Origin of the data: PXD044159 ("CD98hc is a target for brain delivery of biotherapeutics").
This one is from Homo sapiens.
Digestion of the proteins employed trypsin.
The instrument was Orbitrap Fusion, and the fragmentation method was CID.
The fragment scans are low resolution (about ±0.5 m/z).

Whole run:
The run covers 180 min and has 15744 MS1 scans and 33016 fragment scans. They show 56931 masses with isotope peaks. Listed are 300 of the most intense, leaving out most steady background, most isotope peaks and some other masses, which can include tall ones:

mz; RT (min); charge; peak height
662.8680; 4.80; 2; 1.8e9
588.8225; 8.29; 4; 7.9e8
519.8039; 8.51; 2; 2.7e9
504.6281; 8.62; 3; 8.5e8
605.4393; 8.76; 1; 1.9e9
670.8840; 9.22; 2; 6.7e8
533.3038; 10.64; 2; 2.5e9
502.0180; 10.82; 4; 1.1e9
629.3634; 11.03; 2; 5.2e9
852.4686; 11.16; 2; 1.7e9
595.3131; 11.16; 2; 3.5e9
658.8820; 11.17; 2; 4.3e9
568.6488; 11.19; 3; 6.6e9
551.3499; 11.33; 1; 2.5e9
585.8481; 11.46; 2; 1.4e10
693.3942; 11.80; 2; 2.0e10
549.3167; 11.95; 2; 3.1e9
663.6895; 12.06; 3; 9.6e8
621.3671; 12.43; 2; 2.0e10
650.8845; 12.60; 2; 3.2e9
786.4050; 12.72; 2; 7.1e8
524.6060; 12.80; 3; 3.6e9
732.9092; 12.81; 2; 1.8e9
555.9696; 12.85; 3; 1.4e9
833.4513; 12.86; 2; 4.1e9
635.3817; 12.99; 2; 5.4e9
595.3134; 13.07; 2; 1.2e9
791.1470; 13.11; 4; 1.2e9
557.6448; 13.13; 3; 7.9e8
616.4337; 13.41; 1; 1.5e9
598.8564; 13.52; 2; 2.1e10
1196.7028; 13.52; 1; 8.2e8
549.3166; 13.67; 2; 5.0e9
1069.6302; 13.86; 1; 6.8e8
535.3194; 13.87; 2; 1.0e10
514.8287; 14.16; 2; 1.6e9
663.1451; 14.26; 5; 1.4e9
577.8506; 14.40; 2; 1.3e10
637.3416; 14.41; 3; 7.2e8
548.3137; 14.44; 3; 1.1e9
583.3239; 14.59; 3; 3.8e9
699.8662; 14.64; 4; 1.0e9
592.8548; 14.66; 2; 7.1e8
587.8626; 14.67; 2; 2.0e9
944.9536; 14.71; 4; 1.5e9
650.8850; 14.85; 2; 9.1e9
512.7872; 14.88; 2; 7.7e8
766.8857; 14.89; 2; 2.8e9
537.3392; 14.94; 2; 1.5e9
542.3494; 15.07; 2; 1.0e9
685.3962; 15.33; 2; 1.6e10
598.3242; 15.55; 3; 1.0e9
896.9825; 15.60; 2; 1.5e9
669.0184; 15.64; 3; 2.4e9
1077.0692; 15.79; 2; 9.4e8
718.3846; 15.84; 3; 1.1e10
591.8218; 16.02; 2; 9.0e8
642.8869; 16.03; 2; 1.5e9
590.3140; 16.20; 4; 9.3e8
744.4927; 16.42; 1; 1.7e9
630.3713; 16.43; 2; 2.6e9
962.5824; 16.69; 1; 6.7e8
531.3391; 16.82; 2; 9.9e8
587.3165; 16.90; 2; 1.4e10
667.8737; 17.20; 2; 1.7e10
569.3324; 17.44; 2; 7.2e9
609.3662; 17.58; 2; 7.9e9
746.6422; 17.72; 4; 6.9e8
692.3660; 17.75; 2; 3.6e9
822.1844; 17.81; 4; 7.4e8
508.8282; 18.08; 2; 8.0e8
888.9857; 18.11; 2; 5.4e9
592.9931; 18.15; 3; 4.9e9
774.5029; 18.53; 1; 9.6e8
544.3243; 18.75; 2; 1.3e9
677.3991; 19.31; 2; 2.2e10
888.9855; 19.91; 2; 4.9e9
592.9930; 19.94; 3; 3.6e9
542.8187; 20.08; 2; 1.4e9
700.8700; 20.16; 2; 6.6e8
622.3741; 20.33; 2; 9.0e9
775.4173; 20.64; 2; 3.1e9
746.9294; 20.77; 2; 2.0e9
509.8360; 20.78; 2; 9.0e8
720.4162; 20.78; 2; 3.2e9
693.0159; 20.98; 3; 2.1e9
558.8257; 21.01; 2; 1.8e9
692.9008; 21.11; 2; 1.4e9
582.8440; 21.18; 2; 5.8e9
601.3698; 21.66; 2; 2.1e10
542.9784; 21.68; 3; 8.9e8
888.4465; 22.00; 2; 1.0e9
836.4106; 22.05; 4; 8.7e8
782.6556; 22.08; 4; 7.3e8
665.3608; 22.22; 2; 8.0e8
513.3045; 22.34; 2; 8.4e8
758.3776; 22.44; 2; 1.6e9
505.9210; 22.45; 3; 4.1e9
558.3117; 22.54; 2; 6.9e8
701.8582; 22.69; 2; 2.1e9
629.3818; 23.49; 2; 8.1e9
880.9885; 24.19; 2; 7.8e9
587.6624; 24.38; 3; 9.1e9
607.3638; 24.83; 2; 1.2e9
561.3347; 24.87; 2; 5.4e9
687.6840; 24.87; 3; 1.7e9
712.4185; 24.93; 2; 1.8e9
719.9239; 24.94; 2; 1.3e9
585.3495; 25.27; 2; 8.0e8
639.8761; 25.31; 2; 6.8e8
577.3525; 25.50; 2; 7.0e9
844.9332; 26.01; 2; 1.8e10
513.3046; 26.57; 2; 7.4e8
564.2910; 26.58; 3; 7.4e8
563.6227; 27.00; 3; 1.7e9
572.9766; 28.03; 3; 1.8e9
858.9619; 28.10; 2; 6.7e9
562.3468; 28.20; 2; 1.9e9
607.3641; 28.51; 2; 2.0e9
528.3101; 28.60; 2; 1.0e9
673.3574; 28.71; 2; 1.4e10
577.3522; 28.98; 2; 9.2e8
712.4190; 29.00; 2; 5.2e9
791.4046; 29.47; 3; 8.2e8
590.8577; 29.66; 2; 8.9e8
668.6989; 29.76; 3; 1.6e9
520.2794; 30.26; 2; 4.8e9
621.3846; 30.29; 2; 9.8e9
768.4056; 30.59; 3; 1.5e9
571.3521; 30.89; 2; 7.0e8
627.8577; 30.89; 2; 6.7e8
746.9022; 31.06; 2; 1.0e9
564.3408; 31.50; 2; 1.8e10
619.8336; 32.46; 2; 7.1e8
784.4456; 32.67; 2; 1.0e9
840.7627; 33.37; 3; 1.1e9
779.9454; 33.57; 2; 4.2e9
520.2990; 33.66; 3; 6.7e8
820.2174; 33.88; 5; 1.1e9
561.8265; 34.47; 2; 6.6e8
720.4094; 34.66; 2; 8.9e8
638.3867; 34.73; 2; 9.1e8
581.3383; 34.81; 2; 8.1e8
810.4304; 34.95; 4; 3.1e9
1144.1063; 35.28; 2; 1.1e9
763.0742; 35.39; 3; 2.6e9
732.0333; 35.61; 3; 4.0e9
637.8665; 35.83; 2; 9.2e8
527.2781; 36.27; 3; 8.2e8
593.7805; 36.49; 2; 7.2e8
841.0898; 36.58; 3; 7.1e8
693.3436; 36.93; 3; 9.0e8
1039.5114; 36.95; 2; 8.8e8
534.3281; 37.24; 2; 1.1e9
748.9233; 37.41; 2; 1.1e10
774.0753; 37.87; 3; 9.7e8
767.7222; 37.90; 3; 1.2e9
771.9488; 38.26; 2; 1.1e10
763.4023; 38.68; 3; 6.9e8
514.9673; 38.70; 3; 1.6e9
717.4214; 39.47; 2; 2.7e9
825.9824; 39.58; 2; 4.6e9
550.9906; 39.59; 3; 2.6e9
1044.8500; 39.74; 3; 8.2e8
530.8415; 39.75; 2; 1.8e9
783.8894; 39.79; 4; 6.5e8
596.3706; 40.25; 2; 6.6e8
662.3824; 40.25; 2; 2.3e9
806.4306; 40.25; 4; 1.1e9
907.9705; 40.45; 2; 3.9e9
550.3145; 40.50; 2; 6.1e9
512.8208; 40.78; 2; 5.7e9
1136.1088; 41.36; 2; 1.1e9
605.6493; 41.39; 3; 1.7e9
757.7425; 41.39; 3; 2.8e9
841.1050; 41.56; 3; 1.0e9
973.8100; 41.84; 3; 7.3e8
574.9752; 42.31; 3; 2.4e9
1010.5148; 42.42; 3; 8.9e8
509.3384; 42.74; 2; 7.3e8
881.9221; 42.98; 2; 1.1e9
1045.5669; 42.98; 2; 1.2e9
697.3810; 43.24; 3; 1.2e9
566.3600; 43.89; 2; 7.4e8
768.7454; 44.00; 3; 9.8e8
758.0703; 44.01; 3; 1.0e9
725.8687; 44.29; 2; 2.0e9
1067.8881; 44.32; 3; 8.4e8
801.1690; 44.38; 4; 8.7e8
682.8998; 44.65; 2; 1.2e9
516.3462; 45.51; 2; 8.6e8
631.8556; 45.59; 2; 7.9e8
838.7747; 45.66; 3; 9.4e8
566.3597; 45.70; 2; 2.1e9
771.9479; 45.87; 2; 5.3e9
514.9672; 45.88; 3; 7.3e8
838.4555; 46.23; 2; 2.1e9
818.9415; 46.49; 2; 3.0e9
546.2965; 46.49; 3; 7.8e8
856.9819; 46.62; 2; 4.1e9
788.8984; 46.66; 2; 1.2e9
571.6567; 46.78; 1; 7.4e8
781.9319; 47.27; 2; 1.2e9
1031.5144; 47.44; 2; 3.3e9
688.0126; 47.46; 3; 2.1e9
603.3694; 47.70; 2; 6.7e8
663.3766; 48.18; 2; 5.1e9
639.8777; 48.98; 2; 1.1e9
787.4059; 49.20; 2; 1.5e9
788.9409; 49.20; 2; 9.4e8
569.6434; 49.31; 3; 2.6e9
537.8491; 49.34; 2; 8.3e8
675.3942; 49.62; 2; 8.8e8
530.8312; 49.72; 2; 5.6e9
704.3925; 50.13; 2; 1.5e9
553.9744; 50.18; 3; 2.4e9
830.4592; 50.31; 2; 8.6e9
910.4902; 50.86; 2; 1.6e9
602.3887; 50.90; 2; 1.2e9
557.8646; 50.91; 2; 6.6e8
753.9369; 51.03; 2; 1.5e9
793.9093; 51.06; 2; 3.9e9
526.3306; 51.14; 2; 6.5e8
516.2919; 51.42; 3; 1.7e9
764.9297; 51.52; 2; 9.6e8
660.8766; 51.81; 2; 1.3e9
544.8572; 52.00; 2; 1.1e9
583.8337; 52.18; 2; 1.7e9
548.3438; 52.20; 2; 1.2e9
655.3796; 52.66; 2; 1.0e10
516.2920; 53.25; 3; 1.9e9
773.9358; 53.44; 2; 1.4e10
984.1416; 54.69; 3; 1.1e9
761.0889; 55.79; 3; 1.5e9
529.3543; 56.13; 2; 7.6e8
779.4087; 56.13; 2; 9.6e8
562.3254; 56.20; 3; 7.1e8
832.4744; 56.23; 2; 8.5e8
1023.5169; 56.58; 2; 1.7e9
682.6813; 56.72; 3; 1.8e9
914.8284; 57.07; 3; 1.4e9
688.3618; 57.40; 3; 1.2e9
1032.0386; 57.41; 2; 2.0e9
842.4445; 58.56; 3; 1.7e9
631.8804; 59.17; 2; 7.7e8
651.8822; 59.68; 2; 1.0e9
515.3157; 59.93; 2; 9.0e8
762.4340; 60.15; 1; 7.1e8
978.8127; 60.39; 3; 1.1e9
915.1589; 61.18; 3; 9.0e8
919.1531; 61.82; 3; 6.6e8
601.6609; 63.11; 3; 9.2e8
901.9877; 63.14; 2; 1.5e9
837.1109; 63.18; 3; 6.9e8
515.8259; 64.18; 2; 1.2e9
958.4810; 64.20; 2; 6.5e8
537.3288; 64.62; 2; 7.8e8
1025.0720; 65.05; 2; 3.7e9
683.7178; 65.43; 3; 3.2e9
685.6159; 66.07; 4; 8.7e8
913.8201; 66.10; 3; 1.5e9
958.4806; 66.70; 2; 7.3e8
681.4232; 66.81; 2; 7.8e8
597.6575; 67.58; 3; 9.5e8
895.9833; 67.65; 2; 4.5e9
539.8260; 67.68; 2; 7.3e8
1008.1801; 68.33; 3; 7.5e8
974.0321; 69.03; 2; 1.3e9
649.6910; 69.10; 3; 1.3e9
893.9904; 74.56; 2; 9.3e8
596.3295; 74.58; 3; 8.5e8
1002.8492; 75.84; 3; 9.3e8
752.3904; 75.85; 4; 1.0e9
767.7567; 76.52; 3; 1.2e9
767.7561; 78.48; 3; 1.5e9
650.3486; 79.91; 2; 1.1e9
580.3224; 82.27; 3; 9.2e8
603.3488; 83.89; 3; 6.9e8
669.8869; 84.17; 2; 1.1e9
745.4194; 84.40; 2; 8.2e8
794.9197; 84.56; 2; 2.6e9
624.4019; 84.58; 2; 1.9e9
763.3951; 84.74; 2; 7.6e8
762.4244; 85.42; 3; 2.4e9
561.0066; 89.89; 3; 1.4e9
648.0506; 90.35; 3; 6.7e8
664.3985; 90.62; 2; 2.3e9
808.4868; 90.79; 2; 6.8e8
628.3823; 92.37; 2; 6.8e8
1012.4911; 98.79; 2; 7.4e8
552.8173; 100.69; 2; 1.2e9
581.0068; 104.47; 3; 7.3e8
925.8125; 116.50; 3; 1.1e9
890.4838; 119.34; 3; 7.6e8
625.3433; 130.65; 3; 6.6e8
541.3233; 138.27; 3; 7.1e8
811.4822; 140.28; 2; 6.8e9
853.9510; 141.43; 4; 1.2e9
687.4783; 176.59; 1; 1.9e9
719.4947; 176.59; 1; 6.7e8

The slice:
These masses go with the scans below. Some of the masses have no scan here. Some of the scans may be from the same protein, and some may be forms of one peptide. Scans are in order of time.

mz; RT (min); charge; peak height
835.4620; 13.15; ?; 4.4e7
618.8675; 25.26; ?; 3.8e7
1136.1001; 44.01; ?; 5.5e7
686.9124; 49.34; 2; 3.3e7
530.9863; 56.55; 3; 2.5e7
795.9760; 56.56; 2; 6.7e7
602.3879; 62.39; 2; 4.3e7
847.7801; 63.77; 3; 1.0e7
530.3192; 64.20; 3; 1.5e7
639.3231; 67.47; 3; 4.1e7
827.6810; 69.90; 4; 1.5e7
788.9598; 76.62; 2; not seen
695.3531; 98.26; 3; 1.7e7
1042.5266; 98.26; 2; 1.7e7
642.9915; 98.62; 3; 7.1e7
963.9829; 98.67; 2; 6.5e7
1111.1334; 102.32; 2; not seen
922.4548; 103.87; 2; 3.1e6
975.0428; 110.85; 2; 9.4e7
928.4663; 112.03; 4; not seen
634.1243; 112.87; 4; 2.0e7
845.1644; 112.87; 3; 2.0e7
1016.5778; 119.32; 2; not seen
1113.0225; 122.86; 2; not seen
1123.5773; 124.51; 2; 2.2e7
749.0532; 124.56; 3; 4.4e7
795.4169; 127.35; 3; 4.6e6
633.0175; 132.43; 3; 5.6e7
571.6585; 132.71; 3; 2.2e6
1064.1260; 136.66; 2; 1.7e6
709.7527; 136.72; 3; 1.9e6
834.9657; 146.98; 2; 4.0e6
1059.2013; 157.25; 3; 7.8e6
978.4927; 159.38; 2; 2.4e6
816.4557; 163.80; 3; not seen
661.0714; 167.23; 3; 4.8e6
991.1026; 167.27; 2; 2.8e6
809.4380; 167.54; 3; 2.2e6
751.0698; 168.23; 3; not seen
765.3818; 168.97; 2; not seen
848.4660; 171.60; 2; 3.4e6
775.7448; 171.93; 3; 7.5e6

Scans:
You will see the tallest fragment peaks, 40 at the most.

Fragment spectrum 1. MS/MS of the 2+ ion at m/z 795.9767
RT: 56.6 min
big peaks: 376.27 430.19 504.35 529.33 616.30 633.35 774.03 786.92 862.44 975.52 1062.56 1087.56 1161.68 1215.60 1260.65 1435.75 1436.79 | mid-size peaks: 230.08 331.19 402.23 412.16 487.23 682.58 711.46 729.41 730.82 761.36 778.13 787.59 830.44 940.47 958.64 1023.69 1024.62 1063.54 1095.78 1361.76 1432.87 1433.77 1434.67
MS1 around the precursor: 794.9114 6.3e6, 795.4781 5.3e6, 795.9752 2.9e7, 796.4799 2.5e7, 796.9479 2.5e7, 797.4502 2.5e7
What it could be:
1) (+229.16)-TVVSLTQEQK(+229.16): 0.99
Source protein: ATP-dependent translocase ABCB1 (ABCB1, P08183)
Fragment annotation: y1 at 376.27 | y2 at 504.35 | y3 at 633.35 | y4 at 761.36 | y5 at 862.44 | y6 at 975.52 | y7 at 1062.56 | y8 at 1161.68 | y9 at 1260.65 | b1 at 331.19 | b2 at 430.19 | b3 at 529.33 | b4 at 616.30 | b5 at 729.41 | b6 at 830.44 | b7 at 958.64 | b8 at 1087.56 | b9 at 1215.60 | y2-NH3 at 487.23 | b2-H2O at 412.16 | b5-H2O at 711.46 | b7-H2O at 940.47 | a2 at 402.23 | prec-H2O 2+ at 786.92 | y7 13C at 1063.54

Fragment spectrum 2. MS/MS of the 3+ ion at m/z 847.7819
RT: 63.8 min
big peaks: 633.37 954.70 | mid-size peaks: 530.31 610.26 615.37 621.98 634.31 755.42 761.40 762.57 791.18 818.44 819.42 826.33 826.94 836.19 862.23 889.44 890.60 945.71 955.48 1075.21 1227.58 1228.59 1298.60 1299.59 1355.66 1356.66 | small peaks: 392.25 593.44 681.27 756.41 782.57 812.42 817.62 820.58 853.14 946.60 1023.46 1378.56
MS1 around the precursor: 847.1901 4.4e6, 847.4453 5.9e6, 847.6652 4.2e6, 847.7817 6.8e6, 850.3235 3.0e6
What it could be:
1) (+229.16)-VAMSK(+229.16)EQYQQQQQWGSR selected as M+1: 0.30
Source protein: Heterogeneous nuclear ribonucleoprotein D0 (HNRNPD, Q14103), if the peptide is right
Fragment annotation: y5 at 633.37 | y6 at 761.40 | y7 at 889.44 | b9 2+ at 762.57 | b10 2+ at 826.94 | b11 2+ at 890.60 | b12 2+ at 954.70 | y5-H2O at 615.37 | b10-H2O 2+ at 817.62 | b12-H2O 2+ at 945.71 | y5 13C at 634.31

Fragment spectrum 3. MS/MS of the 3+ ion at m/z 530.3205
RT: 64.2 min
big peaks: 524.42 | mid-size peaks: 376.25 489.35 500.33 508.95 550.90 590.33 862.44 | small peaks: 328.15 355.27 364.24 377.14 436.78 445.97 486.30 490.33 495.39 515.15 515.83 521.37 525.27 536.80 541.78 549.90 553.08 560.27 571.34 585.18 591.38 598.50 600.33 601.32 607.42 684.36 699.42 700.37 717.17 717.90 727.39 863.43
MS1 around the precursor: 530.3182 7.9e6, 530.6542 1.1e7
What it could be:
1) (+229.16)-LGAEVYHTLK(+229.16): 0.99
Source protein: Gamma-enolase (ENO2, P09104)
Fragment annotation: y1 at 376.25 | y2 at 489.35 | y3 at 590.33 | y4 at 727.39 | y4 2+ at 364.24 | y6 2+ at 495.39 | y7 2+ at 560.27 | b4 at 600.33 | b5 at 699.42 | b6 at 862.44 | b7 2+ at 500.33 | b9 2+ at 607.42 | y5-H2O 2+ at 436.78 | y6-H2O 2+ at 486.30 | b8-H2O 2+ at 541.78 | b9-H2O 2+ at 598.50 | b8 2+ or y7-H2O 2+ at 550.90 | prec-H2O 3+ at 524.42 | y1 13C at 377.14 | y2 13C at 490.33 | y3 13C at 591.38 | b4 13C at 601.32 | b5 13C at 700.37 | b6 13C at 863.43

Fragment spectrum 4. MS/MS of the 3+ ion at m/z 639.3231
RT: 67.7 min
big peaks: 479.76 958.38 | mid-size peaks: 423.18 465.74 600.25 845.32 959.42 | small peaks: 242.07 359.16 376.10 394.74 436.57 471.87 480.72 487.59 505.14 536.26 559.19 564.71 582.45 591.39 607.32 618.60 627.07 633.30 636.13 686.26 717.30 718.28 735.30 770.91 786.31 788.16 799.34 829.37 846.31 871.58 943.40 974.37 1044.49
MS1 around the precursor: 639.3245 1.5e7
What it could be:
1) (+229.16)-DPMLLSGTHVMEGSGR: 0.99
Source protein: Plasma membrane calcium-transporting ATPase 4 (ATP2B4, P23634) (or a close relative)
Fragment annotation: y4 at 376.10 | y5 at 505.14 | y6 at 636.13 | y7 at 735.30 | y15 2+ at 786.31 | b4 at 686.26 | b7 at 943.40 | b8 at 1044.49 | b9 2+ at 591.39 | b12 2+ at 770.91 | b15 2+ at 871.58 | y7-H2O at 717.30 | b9-H2O 2+ at 582.45 | prec-H2O 3+ at 633.30

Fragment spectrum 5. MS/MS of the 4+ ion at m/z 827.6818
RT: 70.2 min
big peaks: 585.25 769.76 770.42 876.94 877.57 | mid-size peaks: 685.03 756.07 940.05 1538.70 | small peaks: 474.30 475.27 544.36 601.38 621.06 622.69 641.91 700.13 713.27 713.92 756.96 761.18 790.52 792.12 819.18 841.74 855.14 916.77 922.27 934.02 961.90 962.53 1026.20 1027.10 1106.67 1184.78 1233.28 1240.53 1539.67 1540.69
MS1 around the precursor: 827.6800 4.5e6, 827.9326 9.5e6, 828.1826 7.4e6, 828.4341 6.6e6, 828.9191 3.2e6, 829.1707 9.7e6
What it could be: unidentified

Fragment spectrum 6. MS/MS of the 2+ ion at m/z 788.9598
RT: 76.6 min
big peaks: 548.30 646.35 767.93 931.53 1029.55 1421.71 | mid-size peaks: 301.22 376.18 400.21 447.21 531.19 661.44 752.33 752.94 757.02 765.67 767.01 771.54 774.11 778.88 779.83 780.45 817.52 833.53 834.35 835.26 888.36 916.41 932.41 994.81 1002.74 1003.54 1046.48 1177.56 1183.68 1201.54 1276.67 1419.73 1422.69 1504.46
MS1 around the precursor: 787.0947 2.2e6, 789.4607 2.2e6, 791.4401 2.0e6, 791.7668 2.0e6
What it could be:
1) (+229.16)-AVMDGNVITAK(+229.16): 0.99
Source protein: Ketimine reductase mu-crystallin (CRYM, Q14894)
Fragment annotation: y1 at 376.18 | y2 at 447.21 | y3 at 548.30 | y4 at 661.44 | y7 at 931.53 | y8 at 1046.48 | y9 at 1177.56 | y10 at 1276.67 | b1 at 301.22 | b2 at 400.21 | b3 at 531.19 | b4 at 646.35 | b7 at 916.41 | b8 at 1029.55 | b10 at 1201.54 | prec-H2O 2+ at 779.83 | y7 13C at 932.41

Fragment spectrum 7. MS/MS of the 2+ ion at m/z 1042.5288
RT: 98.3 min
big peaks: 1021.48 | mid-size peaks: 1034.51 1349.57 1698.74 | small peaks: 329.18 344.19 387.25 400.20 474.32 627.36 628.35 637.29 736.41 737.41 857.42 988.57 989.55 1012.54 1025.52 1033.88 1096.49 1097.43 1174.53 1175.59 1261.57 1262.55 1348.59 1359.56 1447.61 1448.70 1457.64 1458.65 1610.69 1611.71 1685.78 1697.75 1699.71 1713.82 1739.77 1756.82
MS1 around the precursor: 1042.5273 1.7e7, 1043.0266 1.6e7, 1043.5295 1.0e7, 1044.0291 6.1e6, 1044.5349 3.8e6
What it could be:
1) (+229.16)-R(+0.98)SYVSSGEMMVGGLAPGR: 0.40
Source protein: Glial fibrillary acidic protein (GFAP, P14136), if the peptide is right
Fragment annotation: y3 at 329.18 | y4 at 400.20 | y7 at 627.36 | y9 at 857.42 | y10 at 988.57 | y12 at 1174.53 | y13 at 1261.57 | y14 at 1348.59 | y16 at 1610.69 | y17 at 1697.75 | b1 at 387.25 | b2 at 474.32 | b3 at 637.29 | b4 at 736.41 | b8 at 1096.49 | b11 at 1457.64 | prec-NH3 2+ at 1034.51 | y7 13C at 628.35 | b4 13C at 737.41

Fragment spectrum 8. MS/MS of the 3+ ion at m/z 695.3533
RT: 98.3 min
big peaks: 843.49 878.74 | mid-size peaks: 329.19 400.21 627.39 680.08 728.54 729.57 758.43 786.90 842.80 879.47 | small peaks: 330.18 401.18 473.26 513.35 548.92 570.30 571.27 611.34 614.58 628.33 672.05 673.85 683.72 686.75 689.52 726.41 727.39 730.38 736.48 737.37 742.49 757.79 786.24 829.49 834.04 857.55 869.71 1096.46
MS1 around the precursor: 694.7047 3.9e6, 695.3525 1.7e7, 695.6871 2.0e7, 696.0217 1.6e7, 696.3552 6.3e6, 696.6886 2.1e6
What it could be:
1) (+229.16)-R(+0.98)SYVSSGEMMVGGLAPGR: 0.80
Source protein: Glial fibrillary acidic protein (GFAP, P14136), if the peptide is right
Fragment annotation: y3 at 329.19 | y4 at 400.21 | y5 at 513.35 | y6 at 570.30 | y7 at 627.39 | y8 at 726.41 | y9 at 857.55 | b4 at 736.48 | b8 2+ at 548.92 | b9 2+ at 614.58 | b10 2+ at 680.08 | b11 2+ at 729.57 | b12 2+ at 757.79 | b13 2+ at 786.24 | b14 2+ at 842.80 | b15 2+ at 878.74 | prec-H2O 3+ at 689.52 | y4 13C at 401.18 | y6 13C at 571.27 | y7 13C at 628.33 | b4 13C at 737.37

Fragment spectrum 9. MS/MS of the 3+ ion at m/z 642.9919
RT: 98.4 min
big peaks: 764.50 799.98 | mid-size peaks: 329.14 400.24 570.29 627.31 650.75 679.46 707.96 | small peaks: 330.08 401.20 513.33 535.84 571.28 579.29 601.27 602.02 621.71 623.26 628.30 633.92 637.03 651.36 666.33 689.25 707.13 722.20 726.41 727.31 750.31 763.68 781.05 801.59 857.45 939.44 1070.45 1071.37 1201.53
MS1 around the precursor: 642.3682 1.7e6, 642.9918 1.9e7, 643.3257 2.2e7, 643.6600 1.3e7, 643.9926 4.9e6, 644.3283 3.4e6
What it could be:
1) (+229.16)-SYVSSGEMMVGGLAPGR: 0.99
Source protein: Glial fibrillary acidic protein (GFAP, P14136)
Fragment annotation: y3 at 329.14 | y4 at 400.24 | y5 at 513.33 | y6 at 570.29 | y7 at 627.31 | y8 at 726.41 | y9 at 857.45 | b3 at 579.29 | b4 at 666.33 | b7 at 939.44 | b8 at 1070.45 | b8 2+ at 535.84 | b9 at 1201.53 | b9 2+ at 601.27 | b10 2+ at 650.75 | b11 2+ at 679.46 | b12 2+ at 707.96 | b13 2+ at 764.50 | b14 2+ at 799.98 | prec-H2O 3+ at 637.03 | y4 13C at 401.20 | y6 13C at 571.28 | y7 13C at 628.30 | y8 13C at 727.31 | b8 13C at 1071.37

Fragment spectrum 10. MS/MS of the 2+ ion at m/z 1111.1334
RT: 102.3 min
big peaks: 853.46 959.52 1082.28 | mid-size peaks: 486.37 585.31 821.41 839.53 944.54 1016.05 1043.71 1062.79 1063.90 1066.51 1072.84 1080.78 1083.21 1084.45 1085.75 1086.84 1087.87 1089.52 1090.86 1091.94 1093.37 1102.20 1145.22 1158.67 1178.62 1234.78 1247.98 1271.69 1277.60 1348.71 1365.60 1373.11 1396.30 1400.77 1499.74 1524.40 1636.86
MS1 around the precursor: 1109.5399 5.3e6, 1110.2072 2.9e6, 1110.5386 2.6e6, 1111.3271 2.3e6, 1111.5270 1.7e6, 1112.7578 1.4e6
What it could be:
1) (+229.16)-QQVHVELDVAK(+229.16)PDLTA: 0.99
Source protein: Glial fibrillary acidic protein (GFAP, P14136)
Fragment annotation: y7 at 944.54 | y8 at 1043.71 | y9 at 1158.67 | y10 at 1271.69 | y11 at 1400.77 | y12 at 1499.74 | y13 at 1636.86 | b2 at 486.37 | b3 at 585.31 | b5 at 821.41 | b8 at 1178.62 | b9 at 1277.60 | b10 at 1348.71 | b11 2+ at 853.46 | b13 2+ at 959.52 | b14 2+ at 1016.05 | prec-H2O 2+ at 1102.20

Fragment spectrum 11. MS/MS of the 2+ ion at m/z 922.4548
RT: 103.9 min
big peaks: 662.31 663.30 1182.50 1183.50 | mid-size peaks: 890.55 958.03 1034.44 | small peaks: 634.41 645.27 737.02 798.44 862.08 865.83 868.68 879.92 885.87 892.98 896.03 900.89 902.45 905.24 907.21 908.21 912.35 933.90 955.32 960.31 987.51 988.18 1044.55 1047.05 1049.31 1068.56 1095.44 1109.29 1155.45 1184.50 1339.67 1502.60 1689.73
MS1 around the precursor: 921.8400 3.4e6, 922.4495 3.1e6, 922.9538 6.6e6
What it could be:
1) (+229.16)-LYGAC(+57.02)LC(+57.02)DPGLYGR: 0.60
Source protein: Multiple epidermal growth factor-like domains protein 6 (MEGF6, O75095), if the peptide is right
Fragment annotation: y6 at 662.31 | b4 at 634.41 | b8 at 1182.50 | y6-NH3 at 645.27 | b6-NH3 at 890.55

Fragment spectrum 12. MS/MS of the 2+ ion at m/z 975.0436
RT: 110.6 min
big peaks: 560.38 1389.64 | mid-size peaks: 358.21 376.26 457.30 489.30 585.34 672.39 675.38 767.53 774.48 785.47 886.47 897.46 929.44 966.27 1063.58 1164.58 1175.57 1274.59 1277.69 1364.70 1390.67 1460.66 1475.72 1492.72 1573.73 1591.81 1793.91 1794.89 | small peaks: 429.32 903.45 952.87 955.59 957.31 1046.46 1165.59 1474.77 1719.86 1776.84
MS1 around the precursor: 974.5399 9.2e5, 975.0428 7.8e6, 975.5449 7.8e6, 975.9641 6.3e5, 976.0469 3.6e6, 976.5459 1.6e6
What it could be:
1) (+229.16)-QVQSLTC(+57.02)EVDALK(+229.16): 0.99
Source protein: Vimentin (VIM, P08670)
Fragment annotation: y1 at 376.26 | y2 at 489.30 | y3 at 560.38 | y4 at 675.38 | y5 at 774.48 | y6 at 903.45 | y7 at 1063.58 | y8 at 1164.58 | y9 at 1277.69 | y10 at 1364.70 | y11 at 1492.72 | y12 at 1591.81 | b1 at 358.21 | b2 at 457.30 | b3 at 585.34 | b4 at 672.39 | b5 at 785.47 | b6 at 886.47 | b8 at 1175.57 | b9 at 1274.59 | b10 at 1389.64 | b11 at 1460.66 | b12 at 1573.73 | y11-H2O at 1474.77 | y11-NH3 at 1475.72 | b5-H2O at 767.53 | a2 at 429.32 | prec-H2O 2+ at 966.27 | y8 13C at 1165.59 | b10 13C at 1390.67

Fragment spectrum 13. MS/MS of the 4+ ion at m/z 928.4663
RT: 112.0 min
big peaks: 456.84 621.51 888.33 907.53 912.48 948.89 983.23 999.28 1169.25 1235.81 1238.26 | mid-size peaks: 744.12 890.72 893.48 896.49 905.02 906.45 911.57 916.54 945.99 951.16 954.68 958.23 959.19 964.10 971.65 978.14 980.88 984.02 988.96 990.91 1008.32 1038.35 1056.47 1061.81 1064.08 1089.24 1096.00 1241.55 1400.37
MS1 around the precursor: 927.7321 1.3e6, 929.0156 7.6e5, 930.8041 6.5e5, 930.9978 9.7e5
What it could be: unidentified

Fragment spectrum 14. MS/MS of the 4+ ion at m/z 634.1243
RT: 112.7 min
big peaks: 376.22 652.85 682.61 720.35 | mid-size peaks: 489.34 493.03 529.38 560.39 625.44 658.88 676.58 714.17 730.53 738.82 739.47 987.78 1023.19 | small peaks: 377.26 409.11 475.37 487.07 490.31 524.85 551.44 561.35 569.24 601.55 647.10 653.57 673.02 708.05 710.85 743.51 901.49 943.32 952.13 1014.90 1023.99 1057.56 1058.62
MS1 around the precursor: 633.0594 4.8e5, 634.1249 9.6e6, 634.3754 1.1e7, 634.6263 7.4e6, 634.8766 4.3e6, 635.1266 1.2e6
What it could be:
1) QQVHVELDVAK(+229.16)PDLTAALK(+229.16): 0.99
Source protein: Glial fibrillary acidic protein (GFAP, P14136)
Fragment annotation: y1 at 376.22 | y2 at 489.34 | y8 at 1057.56 | y9 2+ at 708.05 | y10 2+ at 743.51 | b9 2+ at 524.85 | b11 2+ at 738.82 | b14 2+ at 901.49 | b15 2+ at 952.13 | b16 2+ at 987.78 | b16 3+ at 658.88 | b17 2+ at 1023.19 | b17 3+ at 682.61 | b18 3+ at 720.35 | b4 or b11 3+ at 493.03 | y8 2+ or y11 3+ at 529.38 | y3 or b10 2+ at 560.39 | y1 13C at 377.26 | y2 13C at 490.31 | y8 13C at 1058.62

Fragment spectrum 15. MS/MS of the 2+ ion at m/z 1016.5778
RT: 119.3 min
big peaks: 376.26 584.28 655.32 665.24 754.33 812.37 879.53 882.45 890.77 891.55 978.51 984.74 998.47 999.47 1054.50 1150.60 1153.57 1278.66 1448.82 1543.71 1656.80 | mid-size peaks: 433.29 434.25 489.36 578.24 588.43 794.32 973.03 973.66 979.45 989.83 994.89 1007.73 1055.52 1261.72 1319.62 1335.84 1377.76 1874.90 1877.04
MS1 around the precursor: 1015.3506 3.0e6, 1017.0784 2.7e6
What it could be:
1) (+229.16)-PQEAVQGDVGSFVLK(+229.16): 0.99
Source protein: 2-hydroxyacyl-CoA lyase 2 (ILVBL, A1L0T0)
Fragment annotation: y1 at 376.26 | y2 at 489.36 | y3 at 588.43 | y6 at 879.53 | y7 at 978.51 | y9 at 1150.60 | y10 at 1278.66 | y11 at 1377.76 | y12 at 1448.82 | b3 at 584.28 | b4 at 655.32 | b5 at 754.33 | b6 at 882.45 | b8 at 1054.50 | b9 at 1153.57 | b13 at 1543.71 | b14 at 1656.80 | y10-NH3 at 1261.72 | prec-H2O 2+ at 1007.73 | y7 13C at 979.45 | b8 13C at 1055.52

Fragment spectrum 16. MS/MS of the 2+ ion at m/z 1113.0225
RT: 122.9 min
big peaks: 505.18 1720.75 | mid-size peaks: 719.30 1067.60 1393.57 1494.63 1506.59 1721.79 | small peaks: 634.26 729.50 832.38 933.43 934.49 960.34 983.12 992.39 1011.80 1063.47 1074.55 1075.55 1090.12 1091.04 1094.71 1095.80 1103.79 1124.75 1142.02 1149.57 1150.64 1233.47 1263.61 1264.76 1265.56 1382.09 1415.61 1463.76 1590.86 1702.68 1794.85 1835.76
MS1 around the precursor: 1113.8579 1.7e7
What it could be:
1) (+229.16)-C(+57.02)DPETGAC(+57.02)LC(+57.02)LPGFVGSR: 0.90
Source protein: Multiple epidermal growth factor-like domains protein 6 (MEGF6, O75095)
Fragment annotation: y7 at 719.30 | y9 at 992.39 | y11 at 1265.56 | y13 at 1393.57 | y14 at 1494.63 | y16 at 1720.75 | y17 at 1835.76 | b2 at 505.18 | b7 at 960.34 | b9 at 1233.47 | b11 at 1506.59 | y16-H2O at 1702.68 | y16 13C at 1721.79

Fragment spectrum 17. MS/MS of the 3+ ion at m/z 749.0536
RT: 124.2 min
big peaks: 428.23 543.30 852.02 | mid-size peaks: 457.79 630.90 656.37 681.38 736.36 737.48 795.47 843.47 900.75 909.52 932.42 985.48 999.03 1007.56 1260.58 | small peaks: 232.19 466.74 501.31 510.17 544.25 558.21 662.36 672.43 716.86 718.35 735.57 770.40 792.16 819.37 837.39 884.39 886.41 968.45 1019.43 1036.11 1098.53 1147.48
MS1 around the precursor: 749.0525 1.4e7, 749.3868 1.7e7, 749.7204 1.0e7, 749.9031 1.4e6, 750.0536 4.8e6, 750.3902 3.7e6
What it could be:
1) (+229.16)-AC(+57.02)ADATLSQITNNIDPVGR: 0.99
Source protein: Guanine nucleotide-binding protein G(I)/G(S)/G(T) subunit beta-1 (GNB1, P62873)
Fragment annotation: y2 at 232.19 | y4 at 428.23 | y5 at 543.30 | y6 at 656.37 | y7 at 770.40 | y8 at 884.39 | y9 at 985.48 | y10 at 1098.53 | b5 at 718.35 | b6 at 819.37 | b7 at 932.42 | b7 2+ at 466.74 | b8 at 1019.43 | b9 at 1147.48 | b10 at 1260.58 | b10 2+ at 630.90 | b11 2+ at 681.38 | b13 2+ at 795.47 | b14 2+ at 852.02 | b15 2+ at 909.52 | b17 2+ at 1007.56 | b18 2+ at 1036.11 | y9-NH3 at 968.45 | b11-H2O 2+ at 672.43 | y5 13C at 544.25

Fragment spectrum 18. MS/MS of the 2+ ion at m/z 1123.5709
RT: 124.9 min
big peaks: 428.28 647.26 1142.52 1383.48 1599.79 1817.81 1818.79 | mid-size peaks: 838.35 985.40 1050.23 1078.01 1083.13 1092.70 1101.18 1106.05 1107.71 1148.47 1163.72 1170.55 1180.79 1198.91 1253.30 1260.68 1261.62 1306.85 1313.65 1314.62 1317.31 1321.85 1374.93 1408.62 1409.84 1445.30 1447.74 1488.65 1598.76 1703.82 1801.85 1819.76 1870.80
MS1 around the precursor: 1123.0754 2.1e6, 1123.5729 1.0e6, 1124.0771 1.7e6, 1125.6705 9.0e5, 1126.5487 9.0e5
What it could be:
1) (+229.16)-AC(+57.02)ADATLSQ(+0.98)ITNNIDPVGR: 0.65
Source protein: Guanine nucleotide-binding protein G(I)/G(S)/G(T) subunit beta-1 (GNB1, P62873), if the peptide is right
Fragment annotation: y4 at 428.28 | y9 at 985.40 | y12 at 1314.62 | y15 at 1599.79 | b4 at 647.26 | b9 at 1148.47 | b10 at 1261.62 | b14 at 1703.82 | b15 at 1818.79 | b15-NH3 at 1801.85 | b15 13C at 1819.76

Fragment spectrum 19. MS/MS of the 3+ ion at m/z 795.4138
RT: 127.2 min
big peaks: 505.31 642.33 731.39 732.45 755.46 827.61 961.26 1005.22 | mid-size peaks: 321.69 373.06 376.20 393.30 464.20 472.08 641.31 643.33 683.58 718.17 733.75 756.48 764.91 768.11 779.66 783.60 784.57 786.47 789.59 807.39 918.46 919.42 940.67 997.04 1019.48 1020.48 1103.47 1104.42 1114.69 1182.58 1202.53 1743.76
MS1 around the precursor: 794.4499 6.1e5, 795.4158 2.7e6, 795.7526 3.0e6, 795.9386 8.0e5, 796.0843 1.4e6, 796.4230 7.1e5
What it could be:
1) (+229.16)-YAPGLPC(+57.02)DVYTYLHEK(+229.16): 0.99
Source protein: Leucine-rich repeat-containing protein 17 (LRRC17, Q8N6Y2)
Fragment annotation: y1 at 376.20 | y2 at 505.31 | y3 at 642.33 | y3 2+ at 321.69 | y4 at 755.46 | y5 at 918.46 | y6 at 1019.48 | y7 at 1182.58 | y8 2+ at 641.31 | y11 2+ at 827.61 | y14 2+ at 961.26 | b1 at 393.30 | b2 at 464.20 | b5 at 731.39 | b8 at 1103.47 | b9 at 1202.53 | b10 2+ at 683.58 | b11 2+ at 733.75 | b14 2+ at 940.67 | b15 2+ at 1005.22 | prec-H2O 3+ at 789.59 | y3 13C at 643.33 | b5 13C at 732.45 | y5 13C at 919.42 | y6 13C at 1020.48 | b8 13C at 1104.42

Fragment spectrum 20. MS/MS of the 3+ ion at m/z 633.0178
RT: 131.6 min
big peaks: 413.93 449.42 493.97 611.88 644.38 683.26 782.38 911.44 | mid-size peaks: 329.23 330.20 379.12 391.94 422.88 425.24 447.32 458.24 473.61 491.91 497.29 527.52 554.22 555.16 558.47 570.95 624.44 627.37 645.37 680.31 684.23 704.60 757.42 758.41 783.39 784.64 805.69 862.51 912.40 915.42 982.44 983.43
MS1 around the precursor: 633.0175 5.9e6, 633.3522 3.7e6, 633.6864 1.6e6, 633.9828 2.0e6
What it could be:
1) (+229.16)-VPAFLSAAEVEEHLR: 0.99
Source protein: Ketimine reductase mu-crystallin (CRYM, Q14894)
Fragment annotation: y3 at 425.24 | y4 at 554.22 | y5 at 683.26 | y6 at 782.38 | y7 at 911.44 | y8 at 982.44 | y8 2+ at 491.91 | y9 2+ at 527.52 | y10 2+ at 570.95 | b1 at 329.23 | b3 at 497.29 | b4 at 644.38 | b5 at 757.42 | b7 at 915.42 | b7 2+ at 458.24 | b8 2+ at 493.97 | b9 2+ at 558.47 | b13 2+ at 805.69 | y7-H2O 2+ at 447.32 | b7-H2O 2+ at 449.42 | y4 13C at 555.16 | b4 13C at 645.37 | y5 13C at 684.23 | b5 13C at 758.41

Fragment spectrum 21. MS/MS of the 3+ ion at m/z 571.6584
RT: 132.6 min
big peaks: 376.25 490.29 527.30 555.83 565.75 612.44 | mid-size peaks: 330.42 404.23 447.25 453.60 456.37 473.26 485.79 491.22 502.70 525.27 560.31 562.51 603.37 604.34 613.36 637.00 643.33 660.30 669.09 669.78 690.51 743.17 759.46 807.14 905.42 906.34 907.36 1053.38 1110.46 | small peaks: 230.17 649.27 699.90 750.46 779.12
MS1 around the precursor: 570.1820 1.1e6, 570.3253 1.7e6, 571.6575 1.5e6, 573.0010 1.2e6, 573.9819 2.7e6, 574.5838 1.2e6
What it could be:
1) (+229.16)-IESEAFFGLNK(+229.16): 0.99
Source protein: Leucine-rich repeat-containing protein 17 (LRRC17, Q8N6Y2)
Fragment annotation: y1 at 376.25 | y2 at 490.29 | y3 at 603.37 | y4 at 660.30 | y5 2+ at 404.23 | b5 at 759.46 | b6 at 906.34 | b6 2+ at 453.60 | b7 at 1053.38 | b7 2+ at 527.30 | b8 at 1110.46 | b8 2+ at 555.83 | b9 2+ at 612.44 | b10 2+ at 669.78 | y2-NH3 at 473.26 | y4-NH3 at 643.33 | prec-H2O 3+ at 565.75 | y2 13C at 491.22 | b6 13C at 907.36

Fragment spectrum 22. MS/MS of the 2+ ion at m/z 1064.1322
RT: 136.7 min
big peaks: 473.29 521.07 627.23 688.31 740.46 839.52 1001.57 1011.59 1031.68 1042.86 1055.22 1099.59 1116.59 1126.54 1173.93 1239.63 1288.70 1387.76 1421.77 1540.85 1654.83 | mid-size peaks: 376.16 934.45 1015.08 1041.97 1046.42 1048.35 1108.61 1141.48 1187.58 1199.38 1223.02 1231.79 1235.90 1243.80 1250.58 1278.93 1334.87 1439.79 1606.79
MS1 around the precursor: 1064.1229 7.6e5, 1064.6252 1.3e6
What it could be:
1) (+229.16)-VGIQIVGDDLTVTNPK(+229.16): 0.90
Source protein: Gamma-enolase (ENO2, P09104)
Fragment annotation: y1 at 376.16 | y2 at 473.29 | y4 at 688.31 | y7 at 1001.57 | y8 at 1116.59 | y9 at 1231.79 | y10 at 1288.70 | y11 at 1387.76 | b4 at 627.23 | b5 at 740.46 | b6 at 839.52 | b8 at 1011.59 | b9 at 1126.54 | b10 at 1239.63 | b12 at 1439.79 | b13 at 1540.85 | b14 at 1654.83 | y8-NH3 at 1099.59 | b9-H2O at 1108.61 | b12-H2O at 1421.77 | prec-H2O 2+ at 1055.22

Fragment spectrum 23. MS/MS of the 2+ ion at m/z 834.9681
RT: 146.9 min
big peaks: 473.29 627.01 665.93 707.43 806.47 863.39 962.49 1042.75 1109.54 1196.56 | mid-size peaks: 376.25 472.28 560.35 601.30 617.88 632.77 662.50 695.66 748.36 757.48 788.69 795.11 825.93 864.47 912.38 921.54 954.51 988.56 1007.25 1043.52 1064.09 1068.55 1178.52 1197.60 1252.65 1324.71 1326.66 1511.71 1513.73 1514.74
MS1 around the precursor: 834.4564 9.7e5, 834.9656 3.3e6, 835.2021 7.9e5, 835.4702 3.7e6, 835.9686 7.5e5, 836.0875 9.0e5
What it could be:
1) (+229.16)-LEEFDVFSPK(+229.16): 0.99
Source protein: Rho GTPase-activating protein 7 (DLC1, Q96QB1)
Fragment annotation: y1 at 376.25 | y2 at 473.29 | y3 at 560.35 | y4 at 707.43 | y5 at 806.47 | y6 at 921.54 | y7 at 1068.55 | y8 at 1197.60 | y9 at 1326.66 | b2 at 472.28 | b3 at 601.30 | b4 at 748.36 | b5 at 863.39 | b6 at 962.49 | b7 at 1109.54 | b8 at 1196.56 | b8-H2O at 1178.52 | prec-H2O 2+ at 825.93 | b5 13C at 864.47

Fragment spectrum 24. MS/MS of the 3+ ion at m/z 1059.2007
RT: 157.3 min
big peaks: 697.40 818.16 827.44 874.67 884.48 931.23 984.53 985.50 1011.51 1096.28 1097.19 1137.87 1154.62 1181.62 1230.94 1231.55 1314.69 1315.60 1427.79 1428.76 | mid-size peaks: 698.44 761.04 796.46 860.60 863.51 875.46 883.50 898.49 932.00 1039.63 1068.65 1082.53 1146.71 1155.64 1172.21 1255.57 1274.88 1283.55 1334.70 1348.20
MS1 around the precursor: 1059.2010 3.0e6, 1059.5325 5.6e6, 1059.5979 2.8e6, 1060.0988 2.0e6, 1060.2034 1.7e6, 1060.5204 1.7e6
What it could be:
1) (+229.16)-ADQELMTYSHDNIIC(+57.02)GITSVSFSK(+229.16) selected as M+1: 0.70
2) (+229.16)-ADQELMTYSHDN(+0.98)IIC(+57.02)GITSVSFSK(+229.16): 0.15
A deamidated peptide is hard to tell from a heavier isotope of the unmodified one.
Source protein: Guanine nucleotide-binding protein G(I)/G(S)/G(T) subunit beta-1 (GNB1, P62873)
Fragment annotation, taking the likeliest candidate: y4 at 697.40 | y5 at 796.46 | y6 at 883.50 | y7 at 984.53 | y9 at 1154.62 | y10 at 1314.69 | y11 at 1427.79 | b8 at 1181.62 | b11 2+ at 761.04 | b12 2+ at 818.16 | b13 2+ at 874.67 | b14 2+ at 931.23 | b16 2+ at 1039.63 | b17 2+ at 1096.28 | b18 2+ at 1146.71 | b21 2+ at 1283.55 | y4 13C at 698.44 | y7 13C at 985.50 | y10 13C at 1315.60

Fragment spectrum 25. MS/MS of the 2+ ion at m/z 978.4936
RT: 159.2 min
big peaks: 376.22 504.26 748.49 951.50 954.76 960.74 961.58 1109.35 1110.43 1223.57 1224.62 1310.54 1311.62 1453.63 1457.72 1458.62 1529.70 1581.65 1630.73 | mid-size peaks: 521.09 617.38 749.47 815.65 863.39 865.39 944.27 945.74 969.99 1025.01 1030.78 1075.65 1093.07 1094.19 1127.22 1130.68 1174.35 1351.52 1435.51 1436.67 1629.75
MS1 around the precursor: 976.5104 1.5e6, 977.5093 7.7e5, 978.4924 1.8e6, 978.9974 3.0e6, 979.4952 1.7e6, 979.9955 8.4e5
What it could be:
1) NLVTAFSNMDDMLQK(+229.16): 0.99
Source protein: Collagen alpha-1(XV) chain (COL15A1, P39059)
Fragment annotation: y1 at 376.22 | y2 at 504.26 | y3 at 617.38 | y4 at 748.49 | y5 at 863.39 | y7 at 1109.35 | y8 at 1223.57 | y9 at 1310.54 | y10 at 1457.72 | y12 at 1629.75 | y12 2+ at 815.65 | y13 2+ at 865.39 | b13-NH3 at 1435.51 | y4 13C at 749.47 | y8 13C at 1224.62 | b13-NH3 13C at 1436.67

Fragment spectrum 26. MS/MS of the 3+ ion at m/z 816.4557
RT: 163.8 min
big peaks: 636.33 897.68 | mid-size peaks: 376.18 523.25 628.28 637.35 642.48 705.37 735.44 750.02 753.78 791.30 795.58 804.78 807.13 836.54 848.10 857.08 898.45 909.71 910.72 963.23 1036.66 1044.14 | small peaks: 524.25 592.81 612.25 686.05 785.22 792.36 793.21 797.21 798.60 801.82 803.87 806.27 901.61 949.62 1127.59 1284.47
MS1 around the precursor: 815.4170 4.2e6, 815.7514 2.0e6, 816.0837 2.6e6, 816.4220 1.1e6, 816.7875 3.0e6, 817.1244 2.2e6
What it could be:
1) (+229.16)-GEPVSAEDLGVSGALTVLM(+15.99)K(+229.16): 0.90
Source protein: C-1-tetrahydrofolate synthase, cytoplasmic (MTHFD1, P11586)
Fragment annotation: y1 at 376.18 | y2 at 523.25 | y3 at 636.33 | y4 at 735.44 | y5 at 836.54 | y6 at 949.62 | b4 at 612.25 | b9 at 1127.59 | b10 2+ at 592.81 | b11 2+ at 642.48 | b12 2+ at 686.05 | b14 2+ at 750.02 | b15 2+ at 806.27 | b16 2+ at 857.08 | b18 2+ at 963.23 | b19 2+ at 1036.66 | b13-H2O 2+ at 705.37 | b16-H2O 2+ at 848.10 | b17-H2O 2+ at 897.68 | y2 13C at 524.25 | y3 13C at 637.35

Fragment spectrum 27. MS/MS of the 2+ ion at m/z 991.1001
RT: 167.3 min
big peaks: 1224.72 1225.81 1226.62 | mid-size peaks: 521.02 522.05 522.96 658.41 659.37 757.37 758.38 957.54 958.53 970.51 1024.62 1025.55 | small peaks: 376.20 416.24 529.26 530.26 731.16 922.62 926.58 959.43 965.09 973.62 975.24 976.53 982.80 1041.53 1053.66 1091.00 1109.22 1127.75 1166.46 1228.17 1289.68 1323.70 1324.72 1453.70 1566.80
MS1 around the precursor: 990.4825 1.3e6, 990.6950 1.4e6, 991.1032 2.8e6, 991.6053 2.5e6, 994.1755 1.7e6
What it could be:
1) (+229.16)-SVIEVPAVPEEILK(+229.16): 0.99
Source protein: Rho GTPase-activating protein 7 (DLC1, Q96QB1)
Fragment annotation: y1 at 376.20 | y6 at 957.54 | y8 at 1127.75 | y9 at 1224.72 | y10 at 1323.70 | b2 at 416.24 | b3 at 529.26 | b4 at 658.41 | b5 at 757.37 | b8 at 1024.62 | b4 13C at 659.37 | b5 13C at 758.38 | y6 13C at 958.53 | b8 13C at 1025.55

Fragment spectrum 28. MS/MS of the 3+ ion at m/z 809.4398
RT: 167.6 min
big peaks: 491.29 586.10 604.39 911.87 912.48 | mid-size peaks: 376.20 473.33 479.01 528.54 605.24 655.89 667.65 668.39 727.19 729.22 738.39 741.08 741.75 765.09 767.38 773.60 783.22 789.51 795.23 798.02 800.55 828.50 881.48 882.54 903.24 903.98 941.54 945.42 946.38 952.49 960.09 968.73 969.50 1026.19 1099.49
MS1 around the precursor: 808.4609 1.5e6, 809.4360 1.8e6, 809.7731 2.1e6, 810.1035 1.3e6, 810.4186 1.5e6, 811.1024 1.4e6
What it could be:
1) (+229.16)-VELQELNDR(+0.98)FANYIDK(+229.16): 0.85
Source protein: Vimentin (VIM, P08670)
Fragment annotation: y1 at 376.20 | y2 at 491.29 | y3 at 604.39 | y4 at 767.38 | y5 at 881.48 | y6 at 952.49 | y7 at 1099.49 | b5 at 828.50 | b6 at 941.54 | b8 2+ at 586.10 | b10 2+ at 738.39 | b11 2+ at 773.60 | b13 2+ at 911.87 | b14 2+ at 968.73 | b15 2+ at 1026.19 | y3 13C at 605.24 | y5 13C at 882.54

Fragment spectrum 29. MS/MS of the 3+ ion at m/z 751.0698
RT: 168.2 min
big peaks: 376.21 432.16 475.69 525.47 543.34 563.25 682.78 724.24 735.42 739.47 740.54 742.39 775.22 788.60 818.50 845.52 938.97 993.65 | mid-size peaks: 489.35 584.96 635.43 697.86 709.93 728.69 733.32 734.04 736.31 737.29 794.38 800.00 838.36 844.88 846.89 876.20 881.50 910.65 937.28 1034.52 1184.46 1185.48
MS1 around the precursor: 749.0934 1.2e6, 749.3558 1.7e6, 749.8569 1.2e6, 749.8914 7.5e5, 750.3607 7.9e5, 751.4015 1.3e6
What it could be:
1) (+229.16)-LSIPQLSVTDYEIMEQR: 0.90
Source protein: Dystrophin (DMD, P11532)
Fragment annotation: y3 at 432.16 | y4 at 563.25 | y9 at 1184.46 | y12 2+ at 742.39 | b3 at 543.34 | b6 at 881.50 | b9 2+ at 584.96 | b11 2+ at 724.24 | b12 2+ at 788.60 | b13 2+ at 844.88 | b14 2+ at 910.65 | b8-H2O 2+ or b3-H2O at 525.47 | y9 13C at 1185.48

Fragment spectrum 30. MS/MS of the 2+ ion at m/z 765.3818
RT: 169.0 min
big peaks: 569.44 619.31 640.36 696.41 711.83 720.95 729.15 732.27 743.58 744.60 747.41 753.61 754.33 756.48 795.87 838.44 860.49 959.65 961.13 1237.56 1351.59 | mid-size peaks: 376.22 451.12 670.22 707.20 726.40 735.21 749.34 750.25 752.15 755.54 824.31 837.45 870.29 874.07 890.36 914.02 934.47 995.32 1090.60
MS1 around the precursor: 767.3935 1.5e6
What it could be:
1) (+229.16)-LLLAGYDDFNC(+57.02): 0.99
Source protein: Guanine nucleotide-binding protein G(I)/G(S)/G(T) subunit beta-1 (GNB1, P62873) (or a close relative)
Fragment annotation: y5 at 670.22 | y7 at 890.36 | y8 at 961.13 | b3 at 569.44 | b4 at 640.36 | b6 at 860.49 | b8 at 1090.60 | b9 at 1237.56 | b10 at 1351.59 | prec-H2O 2+ at 756.48

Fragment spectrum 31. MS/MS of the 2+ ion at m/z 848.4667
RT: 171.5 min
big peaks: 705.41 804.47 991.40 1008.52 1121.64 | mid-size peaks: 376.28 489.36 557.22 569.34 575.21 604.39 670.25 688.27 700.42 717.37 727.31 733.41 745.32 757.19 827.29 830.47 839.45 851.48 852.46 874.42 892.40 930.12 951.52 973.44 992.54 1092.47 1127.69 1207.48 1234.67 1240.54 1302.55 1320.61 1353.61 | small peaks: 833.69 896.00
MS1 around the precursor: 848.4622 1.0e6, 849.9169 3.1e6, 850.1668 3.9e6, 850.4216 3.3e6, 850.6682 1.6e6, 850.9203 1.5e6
What it could be:
1) TEC(+57.02)ALLGFVTDLK(+229.16): 0.99
Source protein: Plasma membrane calcium-transporting ATPase 4 (ATP2B4, P23634)
Fragment annotation: y1 at 376.28 | y2 at 489.36 | y3 at 604.39 | y4 at 705.41 | y5 at 804.47 | y6 at 951.52 | y7 at 1008.52 | y8 at 1121.64 | y9 at 1234.67 | y11 2+ at 733.41 | b5 at 575.21 | b6 at 688.27 | b7 at 745.32 | b8 at 892.40 | b9 at 991.40 | b10 at 1092.47 | b11 at 1207.48 | b12 at 1320.61 | b5-H2O at 557.22 | b6-H2O at 670.25 | b7-H2O at 727.31 | b8-H2O at 874.42 | b9-H2O at 973.44 | b12-H2O at 1302.55 | a7 at 717.37 | prec-H2O 2+ at 839.45 | b9 13C at 992.54

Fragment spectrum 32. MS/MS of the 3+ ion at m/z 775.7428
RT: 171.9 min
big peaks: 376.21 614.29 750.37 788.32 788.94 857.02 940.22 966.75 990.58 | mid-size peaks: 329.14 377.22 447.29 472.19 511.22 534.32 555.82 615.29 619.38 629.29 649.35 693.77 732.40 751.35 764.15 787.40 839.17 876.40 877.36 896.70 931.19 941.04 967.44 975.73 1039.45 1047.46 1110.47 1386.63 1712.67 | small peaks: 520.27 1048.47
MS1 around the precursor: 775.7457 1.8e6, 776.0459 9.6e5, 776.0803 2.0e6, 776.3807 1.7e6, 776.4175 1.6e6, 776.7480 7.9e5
What it could be:
1) (+229.16)-LEFPAPYWDNITDSAK(+229.16): 0.99
Source protein: Serine/threonine-protein kinase DCLK2 (DCLK2, Q8N568)
Fragment annotation: y1 at 376.21 | y2 at 447.29 | y3 at 534.32 | y4 at 649.35 | y5 at 750.37 | b2 at 472.19 | b3 at 619.38 | b5 at 787.40 | b7 at 1047.46 | b11 2+ at 788.32 | b12 2+ at 839.17 | b13 2+ at 896.70 | b14 2+ at 940.22 | b15 2+ at 975.73 | b14-H2O 2+ at 931.19 | b15-H2O 2+ at 966.75 | y1 13C at 377.22 | y5 13C at 751.35 | b7 13C at 1048.47

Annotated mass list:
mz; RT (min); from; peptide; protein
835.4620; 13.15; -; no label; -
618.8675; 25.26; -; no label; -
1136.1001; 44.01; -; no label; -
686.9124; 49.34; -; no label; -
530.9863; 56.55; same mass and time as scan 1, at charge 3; (+229.16)-TVVSLTQEQK(+229.16); ABCB1
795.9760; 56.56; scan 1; (+229.16)-TVVSLTQEQK(+229.16); ABCB1
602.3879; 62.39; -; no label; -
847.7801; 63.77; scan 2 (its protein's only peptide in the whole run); (+229.16)-VAMSK(+229.16)EQYQQQQQWGSR selected as M+1 (only a guess); HNRNPD, if the peptide is right (rests on one peptide)
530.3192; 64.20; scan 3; (+229.16)-LGAEVYHTLK(+229.16); ENO2
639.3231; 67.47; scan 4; (+229.16)-DPMLLSGTHVMEGSGR; ATP2B4 (or a close relative)
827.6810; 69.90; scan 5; no label; -
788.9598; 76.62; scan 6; (+229.16)-AVMDGNVITAK(+229.16); CRYM
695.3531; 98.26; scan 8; (+229.16)-R(+0.98)SYVSSGEMMVGGLAPGR (uncertain); GFAP, if the peptide is right
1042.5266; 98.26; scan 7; (+229.16)-R(+0.98)SYVSSGEMMVGGLAPGR (only a guess); GFAP, if the peptide is right
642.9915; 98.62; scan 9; (+229.16)-SYVSSGEMMVGGLAPGR; GFAP
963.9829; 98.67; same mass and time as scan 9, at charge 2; (+229.16)-SYVSSGEMMVGGLAPGR; GFAP
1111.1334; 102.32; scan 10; (+229.16)-QQVHVELDVAK(+229.16)PDLTA; GFAP
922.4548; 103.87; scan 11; (+229.16)-LYGAC(+57.02)LC(+57.02)DPGLYGR (uncertain); MEGF6, if the peptide is right
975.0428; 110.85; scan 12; (+229.16)-QVQSLTC(+57.02)EVDALK(+229.16); VIM
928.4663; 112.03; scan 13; no label; -
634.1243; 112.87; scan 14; QQVHVELDVAK(+229.16)PDLTAALK(+229.16); GFAP
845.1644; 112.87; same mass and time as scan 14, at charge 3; QQVHVELDVAK(+229.16)PDLTAALK(+229.16); GFAP
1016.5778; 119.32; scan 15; (+229.16)-PQEAVQGDVGSFVLK(+229.16); ILVBL
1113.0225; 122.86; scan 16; (+229.16)-C(+57.02)DPETGAC(+57.02)LC(+57.02)LPGFVGSR; MEGF6
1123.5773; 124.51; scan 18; (+229.16)-AC(+57.02)ADATLSQ(+0.98)ITNNIDPVGR (uncertain); GNB1, if the peptide is right
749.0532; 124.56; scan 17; (+229.16)-AC(+57.02)ADATLSQITNNIDPVGR; GNB1
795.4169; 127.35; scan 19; (+229.16)-YAPGLPC(+57.02)DVYTYLHEK(+229.16); LRRC17
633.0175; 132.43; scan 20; (+229.16)-VPAFLSAAEVEEHLR; CRYM
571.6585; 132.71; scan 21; (+229.16)-IESEAFFGLNK(+229.16); LRRC17
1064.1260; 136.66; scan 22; (+229.16)-VGIQIVGDDLTVTNPK(+229.16); ENO2
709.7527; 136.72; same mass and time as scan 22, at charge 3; (+229.16)-VGIQIVGDDLTVTNPK(+229.16); ENO2
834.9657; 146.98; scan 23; (+229.16)-LEEFDVFSPK(+229.16); DLC1
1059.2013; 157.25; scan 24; (+229.16)-ADQELMTYSHDNIIC(+57.02)GITSVSFSK(+229.16) selected as M+1 (uncertain); GNB1
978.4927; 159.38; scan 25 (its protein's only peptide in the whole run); NLVTAFSNMDDMLQK(+229.16); COL15A1 (rests on one peptide)
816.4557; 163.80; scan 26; (+229.16)-GEPVSAEDLGVSGALTVLM(+15.99)K(+229.16); MTHFD1
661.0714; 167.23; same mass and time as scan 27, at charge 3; (+229.16)-SVIEVPAVPEEILK(+229.16); DLC1
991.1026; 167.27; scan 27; (+229.16)-SVIEVPAVPEEILK(+229.16); DLC1
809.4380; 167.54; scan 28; (+229.16)-VELQELNDR(+0.98)FANYIDK(+229.16); VIM
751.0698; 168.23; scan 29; (+229.16)-LSIPQLSVTDYEIMEQR; DMD
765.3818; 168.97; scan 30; (+229.16)-LLLAGYDDFNC(+57.02); GNB1 (or a close relative)
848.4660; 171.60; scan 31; TEC(+57.02)ALLGFVTDLK(+229.16); ATP2B4
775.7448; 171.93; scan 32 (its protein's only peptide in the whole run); (+229.16)-LEFPAPYWDNITDSAK(+229.16); DCLK2 (rests on one peptide)

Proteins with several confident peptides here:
- Scans 3 and 22: 2 peptides of Gamma-enolase (ENO2, P09104). These scans cover residues 184-193 and 311-326 of its 434 residues.
- Scans 4 and 31: 2 peptides of Plasma membrane calcium-transporting ATPase 4 (ATP2B4, P23634). These scans cover residues 253-268 and 535-547 of its 1241 residues. 1 of the peptides could also come from a close relative.
- Scans 6 and 20: 2 peptides of Ketimine reductase mu-crystallin (CRYM, Q14894). These scans cover residues 4-18 and 108-118 of its 314 residues.
- Scans 9, 10 and 14: 3 peptides of Glial fibrillary acidic protein (GFAP, P14136). These scans cover residues 13-29 and 218-236 of its 432 residues. Scans 7 and 8 may belong here too.
- Scans 12 and 28: 2 peptides of Vimentin (VIM, P08670). These scans cover residues 105-120 and 322-334 of its 466 residues.
- Scans 17, 24 and 30: 3 peptides of Guanine nucleotide-binding protein G(I)/G(S)/G(T) subunit beta-1 (GNB1, P62873). These scans cover residues 24-42, 257-280 and 284-294 of its 340 residues. 1 of the peptides could also come from a close relative. Scan 18 may belong here too.
- Scans 19 and 21: 2 peptides of Leucine-rich repeat-containing protein 17 (LRRC17, Q8N6Y2). These scans cover residues 48-63 and 120-130 of its 441 residues.
- Scans 23 and 27: 2 peptides of Rho GTPase-activating protein 7 (DLC1, Q96QB1). These scans cover residues 550-559 and 1370-1383 of its 1528 residues.